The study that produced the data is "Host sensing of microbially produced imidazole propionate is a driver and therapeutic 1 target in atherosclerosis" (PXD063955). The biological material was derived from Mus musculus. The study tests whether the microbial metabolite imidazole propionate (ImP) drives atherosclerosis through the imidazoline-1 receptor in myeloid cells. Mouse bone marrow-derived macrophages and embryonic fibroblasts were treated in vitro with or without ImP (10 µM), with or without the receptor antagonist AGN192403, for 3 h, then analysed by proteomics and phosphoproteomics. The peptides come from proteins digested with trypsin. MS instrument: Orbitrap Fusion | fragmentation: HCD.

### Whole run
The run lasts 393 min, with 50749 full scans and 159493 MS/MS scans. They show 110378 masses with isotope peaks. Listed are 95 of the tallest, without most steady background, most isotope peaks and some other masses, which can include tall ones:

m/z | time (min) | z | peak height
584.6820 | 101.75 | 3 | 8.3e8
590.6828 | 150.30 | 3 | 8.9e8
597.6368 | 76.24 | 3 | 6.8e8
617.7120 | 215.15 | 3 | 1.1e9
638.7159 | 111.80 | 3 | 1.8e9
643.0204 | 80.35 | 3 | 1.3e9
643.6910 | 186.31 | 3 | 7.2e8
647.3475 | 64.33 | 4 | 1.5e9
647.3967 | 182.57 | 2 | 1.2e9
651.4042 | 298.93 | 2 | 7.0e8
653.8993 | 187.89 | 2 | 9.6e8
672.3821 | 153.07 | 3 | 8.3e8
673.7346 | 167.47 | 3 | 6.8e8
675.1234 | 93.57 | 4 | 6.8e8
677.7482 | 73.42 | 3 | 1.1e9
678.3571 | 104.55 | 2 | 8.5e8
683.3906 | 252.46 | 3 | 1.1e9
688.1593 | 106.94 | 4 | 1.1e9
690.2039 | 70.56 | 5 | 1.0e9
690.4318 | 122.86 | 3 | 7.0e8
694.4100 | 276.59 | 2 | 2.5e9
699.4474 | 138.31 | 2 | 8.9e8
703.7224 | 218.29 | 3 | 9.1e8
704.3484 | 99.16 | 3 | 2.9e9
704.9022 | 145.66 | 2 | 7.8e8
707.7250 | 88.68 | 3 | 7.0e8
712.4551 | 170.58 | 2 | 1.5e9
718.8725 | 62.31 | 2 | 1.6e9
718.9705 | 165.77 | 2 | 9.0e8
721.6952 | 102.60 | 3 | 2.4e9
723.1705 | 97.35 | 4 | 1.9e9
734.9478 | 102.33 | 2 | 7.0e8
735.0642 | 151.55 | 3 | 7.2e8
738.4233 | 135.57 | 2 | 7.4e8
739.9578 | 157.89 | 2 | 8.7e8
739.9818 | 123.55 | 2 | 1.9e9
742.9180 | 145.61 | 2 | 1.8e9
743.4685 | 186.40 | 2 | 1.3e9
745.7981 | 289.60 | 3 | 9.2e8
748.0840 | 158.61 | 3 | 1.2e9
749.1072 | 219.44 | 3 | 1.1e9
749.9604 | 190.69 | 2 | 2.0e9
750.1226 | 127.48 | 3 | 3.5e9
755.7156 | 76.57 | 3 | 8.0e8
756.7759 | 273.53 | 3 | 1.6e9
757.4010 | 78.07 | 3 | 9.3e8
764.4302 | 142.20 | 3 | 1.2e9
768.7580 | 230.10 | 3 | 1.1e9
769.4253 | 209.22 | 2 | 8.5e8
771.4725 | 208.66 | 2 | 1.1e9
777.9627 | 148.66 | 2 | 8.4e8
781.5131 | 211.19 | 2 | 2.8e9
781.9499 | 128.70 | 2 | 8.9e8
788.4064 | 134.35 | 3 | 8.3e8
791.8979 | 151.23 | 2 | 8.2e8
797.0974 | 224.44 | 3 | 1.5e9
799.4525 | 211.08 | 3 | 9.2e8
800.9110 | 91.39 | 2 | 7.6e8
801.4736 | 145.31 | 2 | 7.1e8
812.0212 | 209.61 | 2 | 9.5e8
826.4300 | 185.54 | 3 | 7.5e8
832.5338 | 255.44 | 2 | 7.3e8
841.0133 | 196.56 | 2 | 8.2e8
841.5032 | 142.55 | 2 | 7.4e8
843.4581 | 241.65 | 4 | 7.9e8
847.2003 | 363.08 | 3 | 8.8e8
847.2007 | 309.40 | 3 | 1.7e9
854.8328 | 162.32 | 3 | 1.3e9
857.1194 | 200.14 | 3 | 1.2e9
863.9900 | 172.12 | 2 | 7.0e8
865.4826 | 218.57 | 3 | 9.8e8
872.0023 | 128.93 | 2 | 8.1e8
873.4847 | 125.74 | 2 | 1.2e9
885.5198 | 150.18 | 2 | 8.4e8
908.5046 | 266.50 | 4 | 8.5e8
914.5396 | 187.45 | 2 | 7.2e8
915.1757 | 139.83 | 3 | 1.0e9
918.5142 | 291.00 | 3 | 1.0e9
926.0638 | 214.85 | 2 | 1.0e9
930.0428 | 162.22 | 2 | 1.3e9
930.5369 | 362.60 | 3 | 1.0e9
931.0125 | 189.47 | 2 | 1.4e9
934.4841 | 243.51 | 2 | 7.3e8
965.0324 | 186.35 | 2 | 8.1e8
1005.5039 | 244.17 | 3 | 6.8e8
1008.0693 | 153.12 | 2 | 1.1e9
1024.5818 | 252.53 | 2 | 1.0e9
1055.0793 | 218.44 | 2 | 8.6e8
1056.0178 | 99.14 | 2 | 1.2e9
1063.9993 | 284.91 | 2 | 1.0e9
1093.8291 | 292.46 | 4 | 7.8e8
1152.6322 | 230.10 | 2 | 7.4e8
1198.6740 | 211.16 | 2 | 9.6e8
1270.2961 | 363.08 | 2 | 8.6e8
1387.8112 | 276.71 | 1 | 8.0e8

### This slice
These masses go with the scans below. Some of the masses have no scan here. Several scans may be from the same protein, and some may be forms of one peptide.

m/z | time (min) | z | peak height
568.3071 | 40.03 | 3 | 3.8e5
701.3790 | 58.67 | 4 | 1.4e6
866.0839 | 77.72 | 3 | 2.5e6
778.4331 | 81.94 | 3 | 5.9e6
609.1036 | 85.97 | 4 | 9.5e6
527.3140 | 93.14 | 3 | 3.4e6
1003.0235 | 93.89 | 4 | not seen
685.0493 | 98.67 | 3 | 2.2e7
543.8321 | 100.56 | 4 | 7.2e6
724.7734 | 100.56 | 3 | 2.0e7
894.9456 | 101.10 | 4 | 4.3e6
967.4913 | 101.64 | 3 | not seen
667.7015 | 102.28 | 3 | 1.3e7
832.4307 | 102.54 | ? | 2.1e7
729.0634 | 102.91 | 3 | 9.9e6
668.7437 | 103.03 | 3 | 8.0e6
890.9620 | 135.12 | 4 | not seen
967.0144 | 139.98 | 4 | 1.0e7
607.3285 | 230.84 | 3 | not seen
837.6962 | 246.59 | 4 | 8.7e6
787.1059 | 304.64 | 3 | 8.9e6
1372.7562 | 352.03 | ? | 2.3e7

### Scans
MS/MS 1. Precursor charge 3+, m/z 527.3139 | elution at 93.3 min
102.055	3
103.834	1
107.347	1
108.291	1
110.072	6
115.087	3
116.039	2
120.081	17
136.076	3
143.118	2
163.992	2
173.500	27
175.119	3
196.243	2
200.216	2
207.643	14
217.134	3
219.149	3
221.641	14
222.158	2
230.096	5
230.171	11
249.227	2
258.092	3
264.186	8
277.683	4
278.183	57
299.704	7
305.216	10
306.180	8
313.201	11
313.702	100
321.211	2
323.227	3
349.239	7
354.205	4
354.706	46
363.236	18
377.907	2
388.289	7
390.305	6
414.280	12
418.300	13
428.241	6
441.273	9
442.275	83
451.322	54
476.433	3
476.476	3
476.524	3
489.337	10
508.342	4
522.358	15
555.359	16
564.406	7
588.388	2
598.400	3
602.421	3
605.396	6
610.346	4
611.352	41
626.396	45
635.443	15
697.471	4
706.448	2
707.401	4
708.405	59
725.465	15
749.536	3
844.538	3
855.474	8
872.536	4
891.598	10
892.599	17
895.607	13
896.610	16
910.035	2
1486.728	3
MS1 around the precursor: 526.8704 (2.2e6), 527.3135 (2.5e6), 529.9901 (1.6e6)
Sequence: [TMTpro]-HIAVFPC[Carbamidomethyl]K[TMTpro]
Estimated confidence: high
Fragment matches: y1 = 451.322, y2 = 611.352, y2++ = 306.180, y3 = 708.405, y3++ = 354.706, y4 = 855.474, y4++ = 428.241, b1 = 442.275, b1++ = 221.641, b2 = 555.359, b2++ = 278.183, b3 = 626.396, b3++ = 313.702, b4 = 725.465, b4++ = 363.236, b5 = 872.536, a1 = 414.280, a3 = 598.400, a4 = 697.471, a5 = 844.538, int(PC[Carbamidomethyl]-CO) = 230.096, int(PC[Carbamidomethyl]) = 258.092, immonium H = 110.072, immonium F = 120.081, cleaved tag = 305.216

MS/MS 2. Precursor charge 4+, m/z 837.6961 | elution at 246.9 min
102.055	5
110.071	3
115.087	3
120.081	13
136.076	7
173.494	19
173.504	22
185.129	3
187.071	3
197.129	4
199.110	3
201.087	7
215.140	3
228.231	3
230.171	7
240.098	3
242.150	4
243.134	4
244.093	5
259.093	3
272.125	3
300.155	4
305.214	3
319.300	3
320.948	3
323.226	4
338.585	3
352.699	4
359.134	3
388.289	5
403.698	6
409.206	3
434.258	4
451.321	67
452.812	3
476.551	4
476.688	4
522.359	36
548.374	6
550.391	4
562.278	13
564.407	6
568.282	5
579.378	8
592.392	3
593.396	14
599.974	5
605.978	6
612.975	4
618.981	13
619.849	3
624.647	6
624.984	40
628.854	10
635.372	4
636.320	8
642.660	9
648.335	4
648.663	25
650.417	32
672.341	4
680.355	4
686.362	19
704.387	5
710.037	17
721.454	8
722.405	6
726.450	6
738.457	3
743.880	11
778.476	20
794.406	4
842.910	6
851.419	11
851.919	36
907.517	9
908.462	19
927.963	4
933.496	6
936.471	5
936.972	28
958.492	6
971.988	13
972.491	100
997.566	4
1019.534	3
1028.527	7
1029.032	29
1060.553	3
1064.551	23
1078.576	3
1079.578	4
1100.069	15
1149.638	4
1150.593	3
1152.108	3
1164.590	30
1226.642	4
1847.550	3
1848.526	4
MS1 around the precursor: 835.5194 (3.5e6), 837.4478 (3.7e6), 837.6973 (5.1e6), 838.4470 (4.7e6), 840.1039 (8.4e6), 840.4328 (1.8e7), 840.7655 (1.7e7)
Sequence: [TMTpro]-SEDSTK[TMTpro]DDTDLGALAAEIEGAGAAK[TMTpro]
Estimated confidence: high
Fragment matches: y1 = 451.321, y2 = 522.359, y3 = 593.396, y4 = 650.417, y5 = 721.454, y6 = 778.476, y7 = 907.517, y9 = 1149.638, b3 = 636.320, b6++ = 628.854, b7++ = 686.362, b8++ = 743.880, b9++ = 794.406, b10++ = 851.919, b11++ = 908.462, b12++ = 936.972, b13++ = 972.491, b14++ = 1029.032, b15++ = 1064.551, b16++ = 1100.069, b17++ = 1164.590, b6-H2O++ = 619.849, b10-H2O++ = 842.910, b12-H2O++ = 927.963, int(AL) = 185.129, int(EG) = 187.071, int(AE) = 201.087, int(EI-CO) = 215.140, int(LGA) = 242.150, int(EI) = 243.134, int(AAE) = 272.125, int(IEG) = 300.155, immonium E = 102.055, cleaved tag = 305.214

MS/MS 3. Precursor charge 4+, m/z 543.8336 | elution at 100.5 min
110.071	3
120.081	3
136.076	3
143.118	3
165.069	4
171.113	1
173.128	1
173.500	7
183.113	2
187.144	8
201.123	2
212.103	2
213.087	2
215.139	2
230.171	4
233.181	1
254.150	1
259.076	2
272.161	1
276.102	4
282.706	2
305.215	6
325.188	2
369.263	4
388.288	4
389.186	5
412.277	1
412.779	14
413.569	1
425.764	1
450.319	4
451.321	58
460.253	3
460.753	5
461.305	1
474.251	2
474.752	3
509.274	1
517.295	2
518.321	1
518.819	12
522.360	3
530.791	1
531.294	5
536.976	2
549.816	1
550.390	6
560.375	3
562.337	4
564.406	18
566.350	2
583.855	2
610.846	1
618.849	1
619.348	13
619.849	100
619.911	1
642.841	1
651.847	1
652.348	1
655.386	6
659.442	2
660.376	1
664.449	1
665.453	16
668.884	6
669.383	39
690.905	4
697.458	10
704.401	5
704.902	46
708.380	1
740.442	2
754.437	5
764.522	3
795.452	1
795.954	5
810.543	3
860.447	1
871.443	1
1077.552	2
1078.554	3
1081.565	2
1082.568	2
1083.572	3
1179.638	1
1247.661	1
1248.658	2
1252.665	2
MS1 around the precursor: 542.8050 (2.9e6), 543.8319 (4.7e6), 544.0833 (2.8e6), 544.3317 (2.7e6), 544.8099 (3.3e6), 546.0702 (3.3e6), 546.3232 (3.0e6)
Sequence: [TMTpro]-K[TMTpro]SPDSDVAVTLK[TMTpro]
Estimated confidence: high
Fragment matches: y1 = 451.321, y2 = 564.406, y2++ = 282.706, y3 = 665.453, y4 = 764.522, b1++ = 369.263, b2++ = 412.779, b3++ = 461.305, b4++ = 518.819, b5++ = 562.337, b6++ = 619.849, b7++ = 669.383, b8++ = 704.902, b9++ = 754.437, b6-H2O++ = 610.846, b7-H2O++ = 660.376, b10-H2O++ = 795.954, int(VA-CO) = 143.118, int(VA) = 171.113, int(VT-CO) = 173.128, int(VT-H2O) = 183.113, int(TL-CO) = 187.144, int(VT) = 201.123, int(PD) = 213.087, int(TL) = 215.139, int(AVT-H2O) = 254.150, int(AVT) = 272.161, cleaved tag = 305.215
Likely co-fragmented peptide: [TMTpro]-ALAVVYGPHEIR (3+, m/z 543.65): b3 = 560.375, b4 = 659.442, y6 = 708.380, y7 = 871.443

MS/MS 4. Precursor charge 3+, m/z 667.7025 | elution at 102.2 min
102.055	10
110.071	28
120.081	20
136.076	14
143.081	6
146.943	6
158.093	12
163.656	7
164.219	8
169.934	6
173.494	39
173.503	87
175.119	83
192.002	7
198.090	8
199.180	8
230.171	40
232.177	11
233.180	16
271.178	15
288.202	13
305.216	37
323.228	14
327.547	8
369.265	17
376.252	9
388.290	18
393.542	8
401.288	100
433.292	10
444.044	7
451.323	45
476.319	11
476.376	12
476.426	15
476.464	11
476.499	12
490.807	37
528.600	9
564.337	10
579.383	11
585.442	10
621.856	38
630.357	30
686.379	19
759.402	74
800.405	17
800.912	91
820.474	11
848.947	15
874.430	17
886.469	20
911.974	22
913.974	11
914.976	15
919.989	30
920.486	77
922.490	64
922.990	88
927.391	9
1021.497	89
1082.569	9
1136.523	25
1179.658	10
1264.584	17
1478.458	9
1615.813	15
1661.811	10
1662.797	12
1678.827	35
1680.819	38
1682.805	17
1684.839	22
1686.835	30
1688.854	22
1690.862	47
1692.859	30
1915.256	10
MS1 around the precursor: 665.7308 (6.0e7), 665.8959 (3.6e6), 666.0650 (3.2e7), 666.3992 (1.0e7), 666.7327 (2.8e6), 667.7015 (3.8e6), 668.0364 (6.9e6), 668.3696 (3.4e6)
Sequence: [TMTpro]-K[TMTpro]QDFDENDILR
Estimated confidence: high
Fragment matches: y1 = 175.119, y2 = 288.202, y3 = 401.288, y5 = 630.357, y6 = 759.402, y7 = 874.430, y8 = 1021.497, y9 = 1136.523, y10 = 1264.584, b1++ = 369.265, b2++ = 433.292, b3++ = 490.807, b4++ = 564.337, b5++ = 621.856, b6++ = 686.379, b8++ = 800.912, y1-NH3 = 158.093, y2-NH3 = 271.178, b9-NH3++ = 848.947, immonium E = 102.055, immonium F = 120.081, cleaved tag = 305.216

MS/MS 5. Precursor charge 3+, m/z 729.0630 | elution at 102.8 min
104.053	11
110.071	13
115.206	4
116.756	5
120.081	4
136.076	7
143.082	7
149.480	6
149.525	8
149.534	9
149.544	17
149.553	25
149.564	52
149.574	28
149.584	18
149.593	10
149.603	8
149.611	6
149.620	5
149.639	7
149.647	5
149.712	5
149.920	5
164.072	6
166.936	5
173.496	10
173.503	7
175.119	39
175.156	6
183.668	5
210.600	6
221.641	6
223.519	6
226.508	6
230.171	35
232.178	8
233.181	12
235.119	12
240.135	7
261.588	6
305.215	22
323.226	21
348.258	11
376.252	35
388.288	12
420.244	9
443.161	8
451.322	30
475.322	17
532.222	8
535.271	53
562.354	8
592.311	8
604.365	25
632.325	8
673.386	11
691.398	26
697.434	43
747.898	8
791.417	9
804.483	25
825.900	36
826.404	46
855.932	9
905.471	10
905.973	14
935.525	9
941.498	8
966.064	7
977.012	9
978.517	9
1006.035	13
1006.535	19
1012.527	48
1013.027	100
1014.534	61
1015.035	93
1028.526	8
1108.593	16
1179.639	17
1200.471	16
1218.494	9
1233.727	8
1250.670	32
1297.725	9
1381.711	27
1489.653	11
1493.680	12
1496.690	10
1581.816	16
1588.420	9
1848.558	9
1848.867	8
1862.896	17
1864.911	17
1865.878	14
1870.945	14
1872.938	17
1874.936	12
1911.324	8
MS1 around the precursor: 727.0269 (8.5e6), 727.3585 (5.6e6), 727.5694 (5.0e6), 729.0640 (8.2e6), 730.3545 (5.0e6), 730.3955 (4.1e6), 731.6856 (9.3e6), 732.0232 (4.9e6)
Sequence: [TMTpro]-AVESLMAANEEK[TMTpro]ER
Estimated confidence: high
Fragment matches: y1 = 175.119, y6 = 1108.593, y7 = 1179.639, y8 = 1250.670, y9 = 1381.711, y10++ = 747.898, y11 = 1581.816, y11++ = 791.417, y12++ = 855.932, y13++ = 905.471, b1 = 376.252, b2 = 475.322, b3 = 604.365, b4 = 691.398, b5 = 804.483, b6 = 935.525, b13++ = 1006.035, b4-H2O = 673.386, a1 = 348.258, immonium M = 104.053, cleaved tag = 305.215, y13++ 13C = 905.973, b13++ 13C = 1006.535

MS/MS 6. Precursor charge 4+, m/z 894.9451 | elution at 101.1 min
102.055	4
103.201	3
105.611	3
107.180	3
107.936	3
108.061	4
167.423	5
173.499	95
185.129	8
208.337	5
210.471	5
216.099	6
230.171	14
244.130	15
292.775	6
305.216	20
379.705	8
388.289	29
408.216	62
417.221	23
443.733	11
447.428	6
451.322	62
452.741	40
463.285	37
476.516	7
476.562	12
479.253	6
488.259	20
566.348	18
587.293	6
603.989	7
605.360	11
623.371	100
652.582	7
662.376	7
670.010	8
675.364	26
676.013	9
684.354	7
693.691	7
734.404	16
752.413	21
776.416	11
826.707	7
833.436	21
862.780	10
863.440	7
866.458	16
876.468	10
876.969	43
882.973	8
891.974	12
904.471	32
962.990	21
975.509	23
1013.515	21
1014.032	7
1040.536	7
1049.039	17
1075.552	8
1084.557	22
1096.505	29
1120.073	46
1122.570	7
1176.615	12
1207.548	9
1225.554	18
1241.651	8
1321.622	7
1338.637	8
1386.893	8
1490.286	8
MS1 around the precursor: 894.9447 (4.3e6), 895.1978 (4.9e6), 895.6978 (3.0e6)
Sequence: [TMTpro]-GTPDTGAASEEK[TMTpro]GDTAAALEDDNEGDK[TMTpro]
Estimated confidence: high
Fragment matches: y1 = 451.322, y2 = 566.348, y3 = 623.371, y4 = 752.413, y5 = 866.458, y7 = 1096.505, y8 = 1225.554, y9 = 1338.637, b2 = 463.285, b4 = 675.364, b5 = 776.416, b6 = 833.436, b7 = 904.471, b8 = 975.509, b12++ = 876.969, b14++ = 962.990, b15++ = 1013.515, b16++ = 1049.039, b17++ = 1084.557, b18++ = 1120.073, b19++ = 1176.615, y3-H2O = 605.360, y4-H2O = 734.404, y8-H2O = 1207.548, y9-NH3 = 1321.622, b17-H2O++ = 1075.552, int(AL) = 185.129, int(TAA) = 244.130, immonium E = 102.055, cleaved tag = 305.216

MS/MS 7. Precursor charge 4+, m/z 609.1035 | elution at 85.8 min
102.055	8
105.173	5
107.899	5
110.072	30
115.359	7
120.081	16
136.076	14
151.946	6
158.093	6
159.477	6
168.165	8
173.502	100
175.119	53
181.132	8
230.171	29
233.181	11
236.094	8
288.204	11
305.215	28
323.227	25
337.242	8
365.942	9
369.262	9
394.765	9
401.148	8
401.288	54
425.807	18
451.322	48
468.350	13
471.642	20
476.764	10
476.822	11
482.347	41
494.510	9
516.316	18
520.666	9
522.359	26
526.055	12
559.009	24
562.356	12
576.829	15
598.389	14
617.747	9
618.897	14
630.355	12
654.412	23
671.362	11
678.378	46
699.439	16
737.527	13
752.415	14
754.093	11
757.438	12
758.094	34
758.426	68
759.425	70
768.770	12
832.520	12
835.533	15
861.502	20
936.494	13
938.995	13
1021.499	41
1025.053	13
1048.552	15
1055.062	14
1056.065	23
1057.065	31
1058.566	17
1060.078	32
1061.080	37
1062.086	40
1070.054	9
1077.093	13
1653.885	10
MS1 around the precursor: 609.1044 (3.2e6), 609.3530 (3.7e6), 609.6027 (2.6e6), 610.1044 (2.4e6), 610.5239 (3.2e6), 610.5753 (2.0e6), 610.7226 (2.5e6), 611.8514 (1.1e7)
Compared with scan 4, the neutral mass is about 432.30 Da heavier. Shared peaks include that scan's b1++, y1, y2, y3, y5 and y8.
Sequence: [TMTpro]-K[TMTpro]K[TMTpro]QDFDENDILR
Estimated confidence: high
Fragment matches: y1 = 175.119, y2 = 288.204, y3 = 401.288, y4 = 516.316, y5 = 630.355, y8 = 1021.499, b1 = 737.527, b1++ = 369.262, b4+++ = 471.642, b5+++ = 520.666, b6+++ = 559.009, b9+++ = 678.378, y1-NH3 = 158.093, immonium E = 102.055, immonium F = 120.081, cleaved tag = 305.215

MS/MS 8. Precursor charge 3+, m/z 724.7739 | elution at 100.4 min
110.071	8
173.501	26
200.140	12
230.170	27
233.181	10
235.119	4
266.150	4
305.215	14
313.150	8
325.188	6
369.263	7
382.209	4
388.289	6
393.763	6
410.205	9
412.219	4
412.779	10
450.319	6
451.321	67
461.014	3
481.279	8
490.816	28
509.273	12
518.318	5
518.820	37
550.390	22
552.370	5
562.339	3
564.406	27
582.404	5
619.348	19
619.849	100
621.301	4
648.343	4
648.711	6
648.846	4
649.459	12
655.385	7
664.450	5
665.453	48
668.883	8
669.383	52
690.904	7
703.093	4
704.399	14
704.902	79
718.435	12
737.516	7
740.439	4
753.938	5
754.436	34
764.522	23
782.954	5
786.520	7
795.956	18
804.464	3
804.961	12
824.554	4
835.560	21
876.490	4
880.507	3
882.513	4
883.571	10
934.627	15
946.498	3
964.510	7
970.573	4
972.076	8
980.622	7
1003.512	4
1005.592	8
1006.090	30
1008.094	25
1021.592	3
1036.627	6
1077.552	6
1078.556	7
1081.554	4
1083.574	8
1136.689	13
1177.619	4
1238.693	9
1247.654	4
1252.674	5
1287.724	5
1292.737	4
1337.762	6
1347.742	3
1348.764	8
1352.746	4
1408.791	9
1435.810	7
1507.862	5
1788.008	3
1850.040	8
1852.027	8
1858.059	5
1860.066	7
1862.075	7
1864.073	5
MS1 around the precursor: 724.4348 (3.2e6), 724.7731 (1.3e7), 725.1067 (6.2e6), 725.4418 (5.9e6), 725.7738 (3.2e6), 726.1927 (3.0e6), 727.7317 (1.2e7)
Same neutral mass as scan 3, in a different charge state and at about the same time. Shared peaks include scan 3's b6++, b7++, b8++, b9++, y1, y2, y3 and y4.
Sequence: [TMTpro]-K[TMTpro]SPDSDVAVTLK[TMTpro]
Estimated confidence: high
Fragment matches: y1 = 451.321, y2 = 564.406, y3 = 665.453, y4 = 764.522, y5 = 835.560, y6 = 934.627, y8 = 1136.689, y10 = 1348.764, y11 = 1435.810, b1 = 737.516, b1++ = 369.263, b2 = 824.554, b2++ = 412.779, b4 = 1036.627, b4++ = 518.820, b5++ = 562.339, b6 = 1238.693, b6++ = 619.849, b7 = 1337.762, b7++ = 669.383, b8 = 1408.791, b8++ = 704.902, b9 = 1507.862, b9++ = 754.436, b10++ = 804.961, b10-H2O++ = 795.956, cleaved tag = 305.215

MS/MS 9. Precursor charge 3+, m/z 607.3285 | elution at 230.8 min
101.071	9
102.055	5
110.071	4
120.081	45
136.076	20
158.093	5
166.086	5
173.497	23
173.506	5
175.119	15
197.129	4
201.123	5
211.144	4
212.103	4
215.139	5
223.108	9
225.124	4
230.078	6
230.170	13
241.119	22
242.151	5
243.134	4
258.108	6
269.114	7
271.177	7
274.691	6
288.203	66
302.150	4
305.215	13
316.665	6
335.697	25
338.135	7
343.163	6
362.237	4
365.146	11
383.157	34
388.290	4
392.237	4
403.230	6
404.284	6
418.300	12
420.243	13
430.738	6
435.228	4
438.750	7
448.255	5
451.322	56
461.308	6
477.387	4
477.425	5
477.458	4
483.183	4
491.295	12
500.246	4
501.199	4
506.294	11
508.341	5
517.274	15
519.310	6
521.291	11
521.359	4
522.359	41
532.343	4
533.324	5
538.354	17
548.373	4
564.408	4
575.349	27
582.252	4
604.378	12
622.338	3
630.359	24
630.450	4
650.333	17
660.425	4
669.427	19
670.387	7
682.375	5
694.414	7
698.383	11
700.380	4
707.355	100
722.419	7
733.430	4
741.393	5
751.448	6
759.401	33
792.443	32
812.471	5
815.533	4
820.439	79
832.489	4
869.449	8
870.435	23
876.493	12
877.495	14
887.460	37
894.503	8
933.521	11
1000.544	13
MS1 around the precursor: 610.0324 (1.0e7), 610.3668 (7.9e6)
Sequence: [TMTpro]-DTEGLIQEINDLR
Estimated confidence: high
Fragment matches: y1 = 175.119, y2 = 288.203, y3 = 403.230, y4 = 517.274, y5 = 630.359, y6 = 759.401, y7 = 887.460, y8 = 1000.544, b1 = 420.243, b2 = 521.291, b3 = 650.333, b4 = 707.355, b5 = 820.439, b6 = 933.521, y1-NH3 = 158.093, y2-NH3 = 271.177, y4-NH3 = 500.246, y6-H2O = 741.393, y7-H2O = 869.449, y7-NH3 = 870.435, y7-H2O++ = 435.228, a3 = 622.338, a5 = 792.443, int(IND) = 343.163, immonium Q = 101.071, immonium E = 102.055, cleaved tag = 305.215
Likely co-fragmented peptide: [TMTpro]-GVNFATLLC[Carbamidomethyl]SK[TMTpro] (3+, m/z 606.69): y1 = 451.322, b2 = 461.308, y2 = 538.354, b3 = 575.349, y3 = 698.383, b4 = 722.419, b6 = 894.503

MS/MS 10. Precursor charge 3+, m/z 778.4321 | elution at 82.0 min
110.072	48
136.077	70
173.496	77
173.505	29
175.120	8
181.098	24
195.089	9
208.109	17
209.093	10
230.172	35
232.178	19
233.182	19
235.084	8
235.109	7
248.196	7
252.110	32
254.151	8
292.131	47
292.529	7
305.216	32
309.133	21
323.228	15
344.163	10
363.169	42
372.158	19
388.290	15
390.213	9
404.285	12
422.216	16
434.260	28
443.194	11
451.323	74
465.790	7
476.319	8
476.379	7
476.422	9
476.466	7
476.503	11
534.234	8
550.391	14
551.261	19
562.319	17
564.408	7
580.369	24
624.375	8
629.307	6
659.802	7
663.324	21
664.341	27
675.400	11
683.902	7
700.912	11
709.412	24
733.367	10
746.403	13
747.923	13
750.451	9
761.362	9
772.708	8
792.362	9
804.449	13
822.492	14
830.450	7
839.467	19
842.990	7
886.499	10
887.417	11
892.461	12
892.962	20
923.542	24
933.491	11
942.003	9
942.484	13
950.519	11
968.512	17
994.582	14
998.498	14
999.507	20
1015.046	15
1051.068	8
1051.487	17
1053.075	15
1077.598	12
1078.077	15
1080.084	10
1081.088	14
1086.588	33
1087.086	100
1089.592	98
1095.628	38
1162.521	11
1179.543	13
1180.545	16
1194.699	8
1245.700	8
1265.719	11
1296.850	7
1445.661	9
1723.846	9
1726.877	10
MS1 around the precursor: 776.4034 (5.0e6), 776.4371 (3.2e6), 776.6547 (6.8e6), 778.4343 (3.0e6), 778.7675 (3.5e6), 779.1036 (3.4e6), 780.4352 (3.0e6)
Sequence: [TMTpro]-EQLEEK[TMTpro]EC[Carbamidomethyl]EVK[TMTpro]
Estimated confidence: fairly high
Fragment matches: y1 = 451.323, y2 = 550.391, y4 = 839.467, y5 = 968.512, y6++ = 700.912, y9++ = 886.499, y10++ = 950.519, b1 = 434.260, b2 = 562.319, b3 = 675.400, b4 = 804.449, b5 = 933.491, b7++ = 747.923, b9++ = 892.461, b10++ = 942.003, cleaved tag = 305.216, b9++ 13C = 892.962

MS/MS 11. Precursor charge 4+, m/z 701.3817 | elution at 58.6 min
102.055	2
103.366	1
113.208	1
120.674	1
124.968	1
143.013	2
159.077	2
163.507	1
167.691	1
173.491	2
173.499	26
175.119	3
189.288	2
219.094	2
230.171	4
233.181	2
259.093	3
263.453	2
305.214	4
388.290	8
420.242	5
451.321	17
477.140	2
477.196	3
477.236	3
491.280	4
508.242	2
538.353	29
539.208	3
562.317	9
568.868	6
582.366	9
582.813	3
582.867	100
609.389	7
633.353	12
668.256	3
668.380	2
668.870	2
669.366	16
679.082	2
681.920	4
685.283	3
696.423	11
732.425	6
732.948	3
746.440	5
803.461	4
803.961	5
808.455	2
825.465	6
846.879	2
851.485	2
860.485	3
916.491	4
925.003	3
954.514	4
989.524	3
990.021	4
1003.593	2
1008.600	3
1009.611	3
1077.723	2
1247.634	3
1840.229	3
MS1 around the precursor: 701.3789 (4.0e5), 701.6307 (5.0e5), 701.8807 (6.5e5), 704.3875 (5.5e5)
Sequence: [TMTpro]-DAAAVK[TMTpro]PTENNEEESASK[TMTpro]
Estimated confidence: high
Fragment matches: y1 = 451.321, y2 = 538.353, y3 = 609.389, y4 = 696.423, y5 = 825.465, y6 = 954.514, b1 = 420.242, b2 = 491.280, b3 = 562.317, b4 = 633.353, b5 = 732.425, b6++ = 582.867, b8++ = 681.920, b9++ = 746.440, b10++ = 803.461, b11++ = 860.485, b12++ = 925.003, b13++ = 989.524, b11-H2O++ = 851.485, b12-NH3++ = 916.491, int(SA) = 159.077, int(EE) = 259.093, int(PTENNE) = 685.283, immonium E = 102.055, cleaved tag = 305.214, b10++ 13C = 803.961, b13++ 13C = 990.021

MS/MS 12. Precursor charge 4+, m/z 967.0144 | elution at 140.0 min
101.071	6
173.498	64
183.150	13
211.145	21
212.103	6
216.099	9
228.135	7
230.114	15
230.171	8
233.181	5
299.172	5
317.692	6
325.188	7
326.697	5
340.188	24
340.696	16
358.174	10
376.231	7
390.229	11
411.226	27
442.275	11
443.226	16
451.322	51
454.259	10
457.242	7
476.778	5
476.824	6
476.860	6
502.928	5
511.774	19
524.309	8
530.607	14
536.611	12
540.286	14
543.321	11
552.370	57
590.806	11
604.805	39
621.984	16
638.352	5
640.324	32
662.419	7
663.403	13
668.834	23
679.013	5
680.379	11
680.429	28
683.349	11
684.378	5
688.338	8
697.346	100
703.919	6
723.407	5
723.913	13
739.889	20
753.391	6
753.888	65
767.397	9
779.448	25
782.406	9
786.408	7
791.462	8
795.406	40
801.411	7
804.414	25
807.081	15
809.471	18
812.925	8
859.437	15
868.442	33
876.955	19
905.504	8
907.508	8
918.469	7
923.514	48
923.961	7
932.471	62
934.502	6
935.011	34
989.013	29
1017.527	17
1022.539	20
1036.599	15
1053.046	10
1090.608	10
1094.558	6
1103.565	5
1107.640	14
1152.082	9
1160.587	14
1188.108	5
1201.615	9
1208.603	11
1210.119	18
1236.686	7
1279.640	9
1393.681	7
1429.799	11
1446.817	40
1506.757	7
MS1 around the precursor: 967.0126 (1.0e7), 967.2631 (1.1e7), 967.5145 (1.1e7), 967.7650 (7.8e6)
Sequence: [TMTpro]-HTHVQDGEAGGITQQIGATNVPLEAINEQTK[TMTpro]
Estimated confidence: high
Fragment matches: y1 = 451.322, y2 = 552.370, y3 = 680.429, y4 = 809.471, y5 = 923.514, y6 = 1036.599, y7 = 1107.640, y8 = 1236.686, y10 = 1446.817, y10++ = 723.913, b1 = 442.275, b2 = 543.321, b3 = 680.379, b3++ = 340.696, b4 = 779.448, b4++ = 390.229, b5 = 907.508, b5++ = 454.259, b6 = 1022.539, b6++ = 511.774, b7++ = 540.286, b8 = 1208.603, b8++ = 604.805, b9 = 1279.640, b9++ = 640.324, b10++ = 668.834, b11 = 1393.681, b11++ = 697.346, b12 = 1506.757, b12++ = 753.888, b12+++ = 502.928, b13++ = 804.414, b13+++ = 536.611, b14++ = 868.442, b15++ = 932.471, b15+++ = 621.984, b16++ = 989.013, b17++ = 1017.527, b18++ = 1053.046, b19++ = 1103.565, b20++ = 1160.587, b21++ = 1210.119, b21+++ = 807.081, y3-H2O = 662.419, y3-NH3 = 663.403, y4-H2O = 791.462, y5-H2O = 905.504, y7-NH3 = 1090.608, y10-NH3 = 1429.799, b11-H2O++ = 688.338, b13-H2O++ = 795.406, b14-H2O++ = 859.437, b15-NH3++ = 923.961, b19-H2O++ = 1094.558, b20-NH3++ = 1152.082, b21-NH3++ = 1201.615, int(PL-CO) = 183.150, int(PL) = 211.145, int(TQ-H2O) = 212.103, int(TN) = 216.099, int(VQ) = 228.135, int(TQ) = 230.114, int(QIG) = 299.172, int(PLE) = 340.188, int(TQQ) = 358.174, int(PLEA) = 411.226, int(PLEAI) = 524.309, int(PLEAIN) = 638.352, immonium Q = 101.071

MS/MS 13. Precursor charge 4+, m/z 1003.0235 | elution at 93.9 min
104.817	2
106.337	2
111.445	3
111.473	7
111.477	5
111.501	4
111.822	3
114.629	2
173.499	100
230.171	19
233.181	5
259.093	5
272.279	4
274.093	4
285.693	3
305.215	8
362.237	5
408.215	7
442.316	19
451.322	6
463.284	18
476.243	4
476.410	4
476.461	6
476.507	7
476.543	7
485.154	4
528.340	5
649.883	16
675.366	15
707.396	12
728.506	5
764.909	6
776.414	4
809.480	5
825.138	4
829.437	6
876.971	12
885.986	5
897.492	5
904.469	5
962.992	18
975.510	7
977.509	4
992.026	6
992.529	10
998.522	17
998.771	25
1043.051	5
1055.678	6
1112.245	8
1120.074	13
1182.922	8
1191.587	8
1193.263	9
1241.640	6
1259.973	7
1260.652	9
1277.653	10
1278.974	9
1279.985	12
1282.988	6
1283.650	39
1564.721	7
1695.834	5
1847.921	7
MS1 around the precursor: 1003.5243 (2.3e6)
Against scan 6, the neutral mass is about 432.31 Da heavier. Recurring here: scan 6's b4, b5, b7, b8, b12++, b14++, b18++ and y1. Shifted by that mass: scan 6's y3 to 1055.678 (y4 here).
Sequence: [TMTpro]-GTPDTGAASEEK[TMTpro]GDTAAALEDDNEGDK[TMTpro]K[TMTpro]
Estimated confidence: high
Fragment matches: y1 = 451.322, y2++ = 442.316, y4 = 1055.678, y4++ = 528.340, y6++ = 649.883, y7++ = 707.396, y8++ = 764.909, y9++ = 829.437, y13++ = 992.529, y14++ = 1043.051, y24+++ = 1112.245, b1 = 362.237, b2 = 463.284, b4 = 675.366, b5 = 776.414, b7 = 904.469, b8 = 975.510, b10 = 1191.587, b12++ = 876.971, b14++ = 962.992, b18++ = 1120.074, precursor-H2O++++ = 998.522, precursor-NH3++++ = 998.771, int(EE) = 259.093, cleaved tag = 305.215

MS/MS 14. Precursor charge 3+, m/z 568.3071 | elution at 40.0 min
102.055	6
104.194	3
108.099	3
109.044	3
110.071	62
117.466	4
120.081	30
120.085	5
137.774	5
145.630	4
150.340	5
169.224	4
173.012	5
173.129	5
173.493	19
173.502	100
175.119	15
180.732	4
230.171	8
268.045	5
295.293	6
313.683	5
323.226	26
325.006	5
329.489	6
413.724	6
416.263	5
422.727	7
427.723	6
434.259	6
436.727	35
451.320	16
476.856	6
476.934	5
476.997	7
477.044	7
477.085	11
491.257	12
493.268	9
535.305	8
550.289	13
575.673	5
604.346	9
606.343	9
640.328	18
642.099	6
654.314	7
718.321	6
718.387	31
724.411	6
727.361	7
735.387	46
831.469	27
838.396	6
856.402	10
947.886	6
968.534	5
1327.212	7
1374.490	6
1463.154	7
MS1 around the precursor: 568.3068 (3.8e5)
Sequence: [TMTpro]-ETAEHLNLAGTSR
Estimated confidence: high
Fragment matches: y1 = 175.119, y5 = 491.257, y6 = 604.346, y7 = 718.387, y8 = 831.469, y9 = 968.534, b1 = 434.259, b2 = 535.305, b3 = 606.343, b4 = 735.387, b5++ = 436.727, b6++ = 493.268, b7++ = 550.289, b5-H2O++ = 427.723, immonium E = 102.055, immonium H = 110.071

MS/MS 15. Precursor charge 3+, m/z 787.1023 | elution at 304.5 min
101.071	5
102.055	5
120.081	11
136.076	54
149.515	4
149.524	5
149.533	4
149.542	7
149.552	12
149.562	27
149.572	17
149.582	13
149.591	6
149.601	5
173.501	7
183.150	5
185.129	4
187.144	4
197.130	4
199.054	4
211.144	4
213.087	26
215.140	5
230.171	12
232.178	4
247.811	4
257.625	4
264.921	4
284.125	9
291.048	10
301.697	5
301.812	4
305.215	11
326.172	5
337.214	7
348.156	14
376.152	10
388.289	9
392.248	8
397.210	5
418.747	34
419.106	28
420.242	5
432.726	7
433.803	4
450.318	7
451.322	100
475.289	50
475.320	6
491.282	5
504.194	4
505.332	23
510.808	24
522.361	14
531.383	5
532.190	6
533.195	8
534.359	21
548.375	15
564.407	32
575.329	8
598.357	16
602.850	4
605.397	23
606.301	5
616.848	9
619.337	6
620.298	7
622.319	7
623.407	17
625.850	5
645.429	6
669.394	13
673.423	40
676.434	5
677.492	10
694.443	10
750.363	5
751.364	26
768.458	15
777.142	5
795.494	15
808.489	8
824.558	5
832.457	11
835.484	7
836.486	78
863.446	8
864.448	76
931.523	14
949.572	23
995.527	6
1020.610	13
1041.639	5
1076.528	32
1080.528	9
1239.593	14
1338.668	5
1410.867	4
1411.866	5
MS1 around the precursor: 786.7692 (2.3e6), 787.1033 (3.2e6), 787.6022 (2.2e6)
Sequence: [TMTpro]-DAMELPDYVLLTATAK[TMTpro]
Estimated confidence: fairly high
Fragment matches: y1 = 451.322, y2 = 522.361, y3 = 623.407, y4 = 694.443, y5 = 795.494, b1 = 420.242, b2 = 491.282, b3 = 622.319, b4 = 751.364, b5 = 864.448, b7 = 1076.528, b8 = 1239.593, b9 = 1338.668, y2-NH3 = 505.332, y3-H2O = 605.397, y4-H2O = 676.434, a1 = 392.248, int(LPD) = 326.172, int(PDY) = 376.152, immonium E = 102.055, immonium Y = 136.076, cleaved tag = 305.215
Likely co-fragmented peptide: [TMTpro]-SIPAYLAETLYYAM[Oxidation]K[TMTpro] (3+, m/z 786.77): y2 = 598.357, y3 = 669.394, b4 = 673.423, y4 = 832.457, b5 = 836.486, b6 = 949.572, y5 = 995.527, b7 = 1020.610

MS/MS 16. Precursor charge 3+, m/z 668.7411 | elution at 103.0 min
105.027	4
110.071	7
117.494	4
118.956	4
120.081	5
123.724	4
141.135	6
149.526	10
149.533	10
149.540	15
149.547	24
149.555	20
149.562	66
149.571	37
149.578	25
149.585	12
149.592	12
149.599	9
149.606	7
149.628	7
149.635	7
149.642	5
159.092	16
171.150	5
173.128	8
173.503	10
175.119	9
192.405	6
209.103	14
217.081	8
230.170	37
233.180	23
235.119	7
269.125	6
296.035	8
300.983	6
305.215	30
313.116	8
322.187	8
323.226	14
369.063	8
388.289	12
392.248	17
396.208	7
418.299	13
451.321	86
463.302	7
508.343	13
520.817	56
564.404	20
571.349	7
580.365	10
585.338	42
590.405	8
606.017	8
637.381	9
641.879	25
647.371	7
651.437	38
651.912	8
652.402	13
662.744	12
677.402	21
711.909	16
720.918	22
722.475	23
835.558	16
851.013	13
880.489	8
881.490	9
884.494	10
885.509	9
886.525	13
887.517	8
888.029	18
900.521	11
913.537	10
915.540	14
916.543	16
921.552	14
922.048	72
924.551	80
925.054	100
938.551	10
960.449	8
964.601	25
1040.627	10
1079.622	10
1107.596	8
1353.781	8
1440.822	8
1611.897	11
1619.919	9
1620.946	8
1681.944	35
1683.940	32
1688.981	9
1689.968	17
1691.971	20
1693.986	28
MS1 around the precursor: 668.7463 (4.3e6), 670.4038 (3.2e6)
Sequence: [TMTpro]-STK[TMTpro]DELASLK[TMTpro]
Estimated confidence: high
Fragment matches: y1 = 451.321, y2 = 564.404, y3 = 651.437, y4 = 722.475, y5 = 835.558, y6 = 964.601, y7 = 1079.622, b1 = 392.248, b3++ = 463.302, b4 = 1040.627, b4++ = 520.817, b5++ = 585.338, b6++ = 641.879, b7 = 1353.781, b7++ = 677.402, b8 = 1440.822, b8++ = 720.918, b8-H2O++ = 711.909, precursor-H2O+++ = 662.744, cleaved tag = 305.215

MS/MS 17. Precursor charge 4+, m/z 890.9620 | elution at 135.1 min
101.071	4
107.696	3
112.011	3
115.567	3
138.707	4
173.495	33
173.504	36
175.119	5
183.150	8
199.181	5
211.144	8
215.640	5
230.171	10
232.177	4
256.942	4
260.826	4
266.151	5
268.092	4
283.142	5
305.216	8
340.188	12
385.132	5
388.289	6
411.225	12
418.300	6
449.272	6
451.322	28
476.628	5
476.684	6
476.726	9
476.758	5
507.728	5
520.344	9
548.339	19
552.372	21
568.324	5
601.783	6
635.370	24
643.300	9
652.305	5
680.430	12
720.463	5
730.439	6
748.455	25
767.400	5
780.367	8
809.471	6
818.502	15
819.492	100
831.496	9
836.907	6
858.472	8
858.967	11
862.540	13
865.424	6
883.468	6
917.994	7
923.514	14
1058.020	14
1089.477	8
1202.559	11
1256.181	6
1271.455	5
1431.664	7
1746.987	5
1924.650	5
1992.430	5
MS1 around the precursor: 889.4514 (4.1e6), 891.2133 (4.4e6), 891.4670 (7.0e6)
Compared with scan 12, this peptide measures about 304.21 Da lighter. The peaks in common include scan 12's y1, y2, y3, y4 and y5. Shifted by that mass, divided by the ion's charge: that scan's b11 to 1089.477, b12 to 1202.559, b12++ to 601.783, b13++ to 652.305, b15++ to 780.367.
Sequence: HTHVQDGEAGGITQQIGATNVPLEAINEQTK[TMTpro]
Estimated confidence: fairly high
Fragment matches: y1 = 451.322, y2 = 552.372, y3 = 680.430, y4 = 809.471, y5 = 923.514, b11 = 1089.477, b12 = 1202.559, b12++ = 601.783, b13++ = 652.305, b14 = 1431.664, b15++ = 780.367, b16++ = 836.907, b17++ = 865.424, b21++ = 1058.020, b10-H2O++ = 507.728, b13-H2O++ = 643.300, int(PLE) = 340.188, int(PLEA) = 411.225, immonium Q = 101.071, cleaved tag = 305.216

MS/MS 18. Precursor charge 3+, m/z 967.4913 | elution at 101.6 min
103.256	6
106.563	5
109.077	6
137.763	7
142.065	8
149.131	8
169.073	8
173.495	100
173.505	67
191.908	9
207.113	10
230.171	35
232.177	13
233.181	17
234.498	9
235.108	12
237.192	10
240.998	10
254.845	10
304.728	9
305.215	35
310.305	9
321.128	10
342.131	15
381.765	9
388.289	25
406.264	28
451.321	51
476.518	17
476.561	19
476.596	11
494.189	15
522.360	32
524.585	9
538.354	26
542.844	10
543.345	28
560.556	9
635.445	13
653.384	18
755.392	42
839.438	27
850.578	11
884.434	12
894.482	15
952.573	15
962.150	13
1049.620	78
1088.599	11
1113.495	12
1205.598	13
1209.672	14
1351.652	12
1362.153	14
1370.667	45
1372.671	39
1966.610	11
Sequence: [TMTpro]-TSFDENDSEELEDK[TMTpro]DSK[TMTpro]
Estimated confidence: high
Fragment matches: y1 = 451.321, y2 = 538.354, y3 = 653.384, y4++ = 543.345, y10++ = 894.482, b1 = 406.264, b4 = 755.392, b5 = 884.434, b7 = 1113.495, cleaved tag = 305.215

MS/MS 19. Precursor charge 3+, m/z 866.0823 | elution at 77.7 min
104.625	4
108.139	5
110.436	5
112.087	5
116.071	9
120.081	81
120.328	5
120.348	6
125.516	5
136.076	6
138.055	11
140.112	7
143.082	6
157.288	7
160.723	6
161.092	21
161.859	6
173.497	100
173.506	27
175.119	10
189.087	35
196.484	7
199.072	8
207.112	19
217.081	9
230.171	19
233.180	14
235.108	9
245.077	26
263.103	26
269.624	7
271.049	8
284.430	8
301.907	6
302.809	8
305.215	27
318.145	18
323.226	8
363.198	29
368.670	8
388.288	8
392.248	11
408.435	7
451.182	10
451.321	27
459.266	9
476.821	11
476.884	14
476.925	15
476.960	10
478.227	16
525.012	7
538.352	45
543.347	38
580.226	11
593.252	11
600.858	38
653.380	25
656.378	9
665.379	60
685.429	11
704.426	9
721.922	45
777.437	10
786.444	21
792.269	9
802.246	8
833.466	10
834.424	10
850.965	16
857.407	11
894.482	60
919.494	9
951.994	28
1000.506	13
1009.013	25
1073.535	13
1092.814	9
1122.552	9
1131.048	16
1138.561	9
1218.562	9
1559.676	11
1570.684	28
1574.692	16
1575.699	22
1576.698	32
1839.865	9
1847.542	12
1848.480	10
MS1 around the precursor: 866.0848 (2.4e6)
Compared with scan 18, this peptide measures about 304.23 Da lighter. Shared peaks include that scan's y1, y2, y3, y4++ and y10++.
Sequence: TSFDENDSEELEDK[TMTpro]DSK[TMTpro]
Estimated confidence: high
Fragment matches: y1 = 451.321, y2 = 538.352, y3 = 653.380, y4++ = 543.347, y5++ = 600.858, y6++ = 665.379, y7++ = 721.922, y8++ = 786.444, y9++ = 850.965, y10++ = 894.482, y11++ = 951.994, y12++ = 1009.013, y13++ = 1073.535, y14++ = 1131.048, b2 = 189.087, b4 = 451.182, b5 = 580.226, y6-H2O++ = 656.378, y8-H2O++ = 777.437, y12-NH3++ = 1000.506, b3-H2O = 318.145, b7-NH3 = 792.269, a2 = 161.092, int(SE-H2O) = 199.072, int(SF-CO) = 207.112, int(SE) = 217.081, int(SF) = 235.108, int(DE) = 245.077, int(FD) = 263.103, immonium F = 120.081, cleaved tag = 305.215

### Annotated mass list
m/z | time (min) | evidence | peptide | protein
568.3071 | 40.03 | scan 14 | [TMTpro]-ETAEHLNLAGTSR | Ppfibp1
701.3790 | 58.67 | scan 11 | [TMTpro]-DAAAVK[TMTpro]PTENNEEESASK[TMTpro] | Eif5b
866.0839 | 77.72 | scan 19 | TSFDENDSEELEDK[TMTpro]DSK[TMTpro] | Eif5b
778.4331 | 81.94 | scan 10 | [TMTpro]-EQLEEK[TMTpro]EC[Carbamidomethyl]EVK[TMTpro] | Ppfibp1
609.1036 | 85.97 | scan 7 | [TMTpro]-K[TMTpro]K[TMTpro]QDFDENDILR | Eif5b
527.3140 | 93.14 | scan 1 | [TMTpro]-HIAVFPC[Carbamidomethyl]K[TMTpro] | Eif5b
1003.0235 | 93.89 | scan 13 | [TMTpro]-GTPDTGAASEEK[TMTpro]GDTAAALEDDNEGDK[TMTpro]K[TMTpro] | Eif5b
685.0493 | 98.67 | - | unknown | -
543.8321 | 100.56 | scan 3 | [TMTpro]-K[TMTpro]SPDSDVAVTLK[TMTpro] | Eif5b
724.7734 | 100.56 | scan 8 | [TMTpro]-K[TMTpro]SPDSDVAVTLK[TMTpro] | Eif5b
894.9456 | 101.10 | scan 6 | [TMTpro]-GTPDTGAASEEK[TMTpro]GDTAAALEDDNEGDK[TMTpro] | Eif5b
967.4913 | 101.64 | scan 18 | [TMTpro]-TSFDENDSEELEDK[TMTpro]DSK[TMTpro] | Eif5b
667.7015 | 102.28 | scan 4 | [TMTpro]-K[TMTpro]QDFDENDILR | Eif5b
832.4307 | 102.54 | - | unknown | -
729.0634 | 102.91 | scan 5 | [TMTpro]-AVESLMAANEEK[TMTpro]ER | Ppfibp1
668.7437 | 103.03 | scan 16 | [TMTpro]-STK[TMTpro]DELASLK[TMTpro] | Ppfibp1
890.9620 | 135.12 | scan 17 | HTHVQDGEAGGITQQIGATNVPLEAINEQTK[TMTpro] | Eif5b
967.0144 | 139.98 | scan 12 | [TMTpro]-HTHVQDGEAGGITQQIGATNVPLEAINEQTK[TMTpro] | Eif5b
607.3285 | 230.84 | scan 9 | [TMTpro]-DTEGLIQEINDLR | Ppfibp1
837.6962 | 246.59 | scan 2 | [TMTpro]-SEDSTK[TMTpro]DDTDLGALAAEIEGAGAAK[TMTpro] | Eif5b
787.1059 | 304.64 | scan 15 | [TMTpro]-DAMELPDYVLLTATAK[TMTpro] | Ppfibp1
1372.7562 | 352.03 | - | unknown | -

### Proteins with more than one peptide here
- Scans 1, 2, 3, 4, 6, 7, 8, 11, 12, 13, 17, 18 and 19: 10 peptides of Eukaryotic translation initiation factor 5B (Eif5b, Q05D44). These scans cover residues 9-33, 49-60, 77-94, 107-123, 286-313, 649-679, 762-773 and 1082-1089 of its 1216 residues.
- Scans 5, 9, 10, 14, 15 and 16: 6 peptides of Liprin-beta-1 (Ppfibp1, Q8C8U0). These scans cover residues 199-211, 230-250, 280-293, 510-522 and 843-858 of its 969 residues.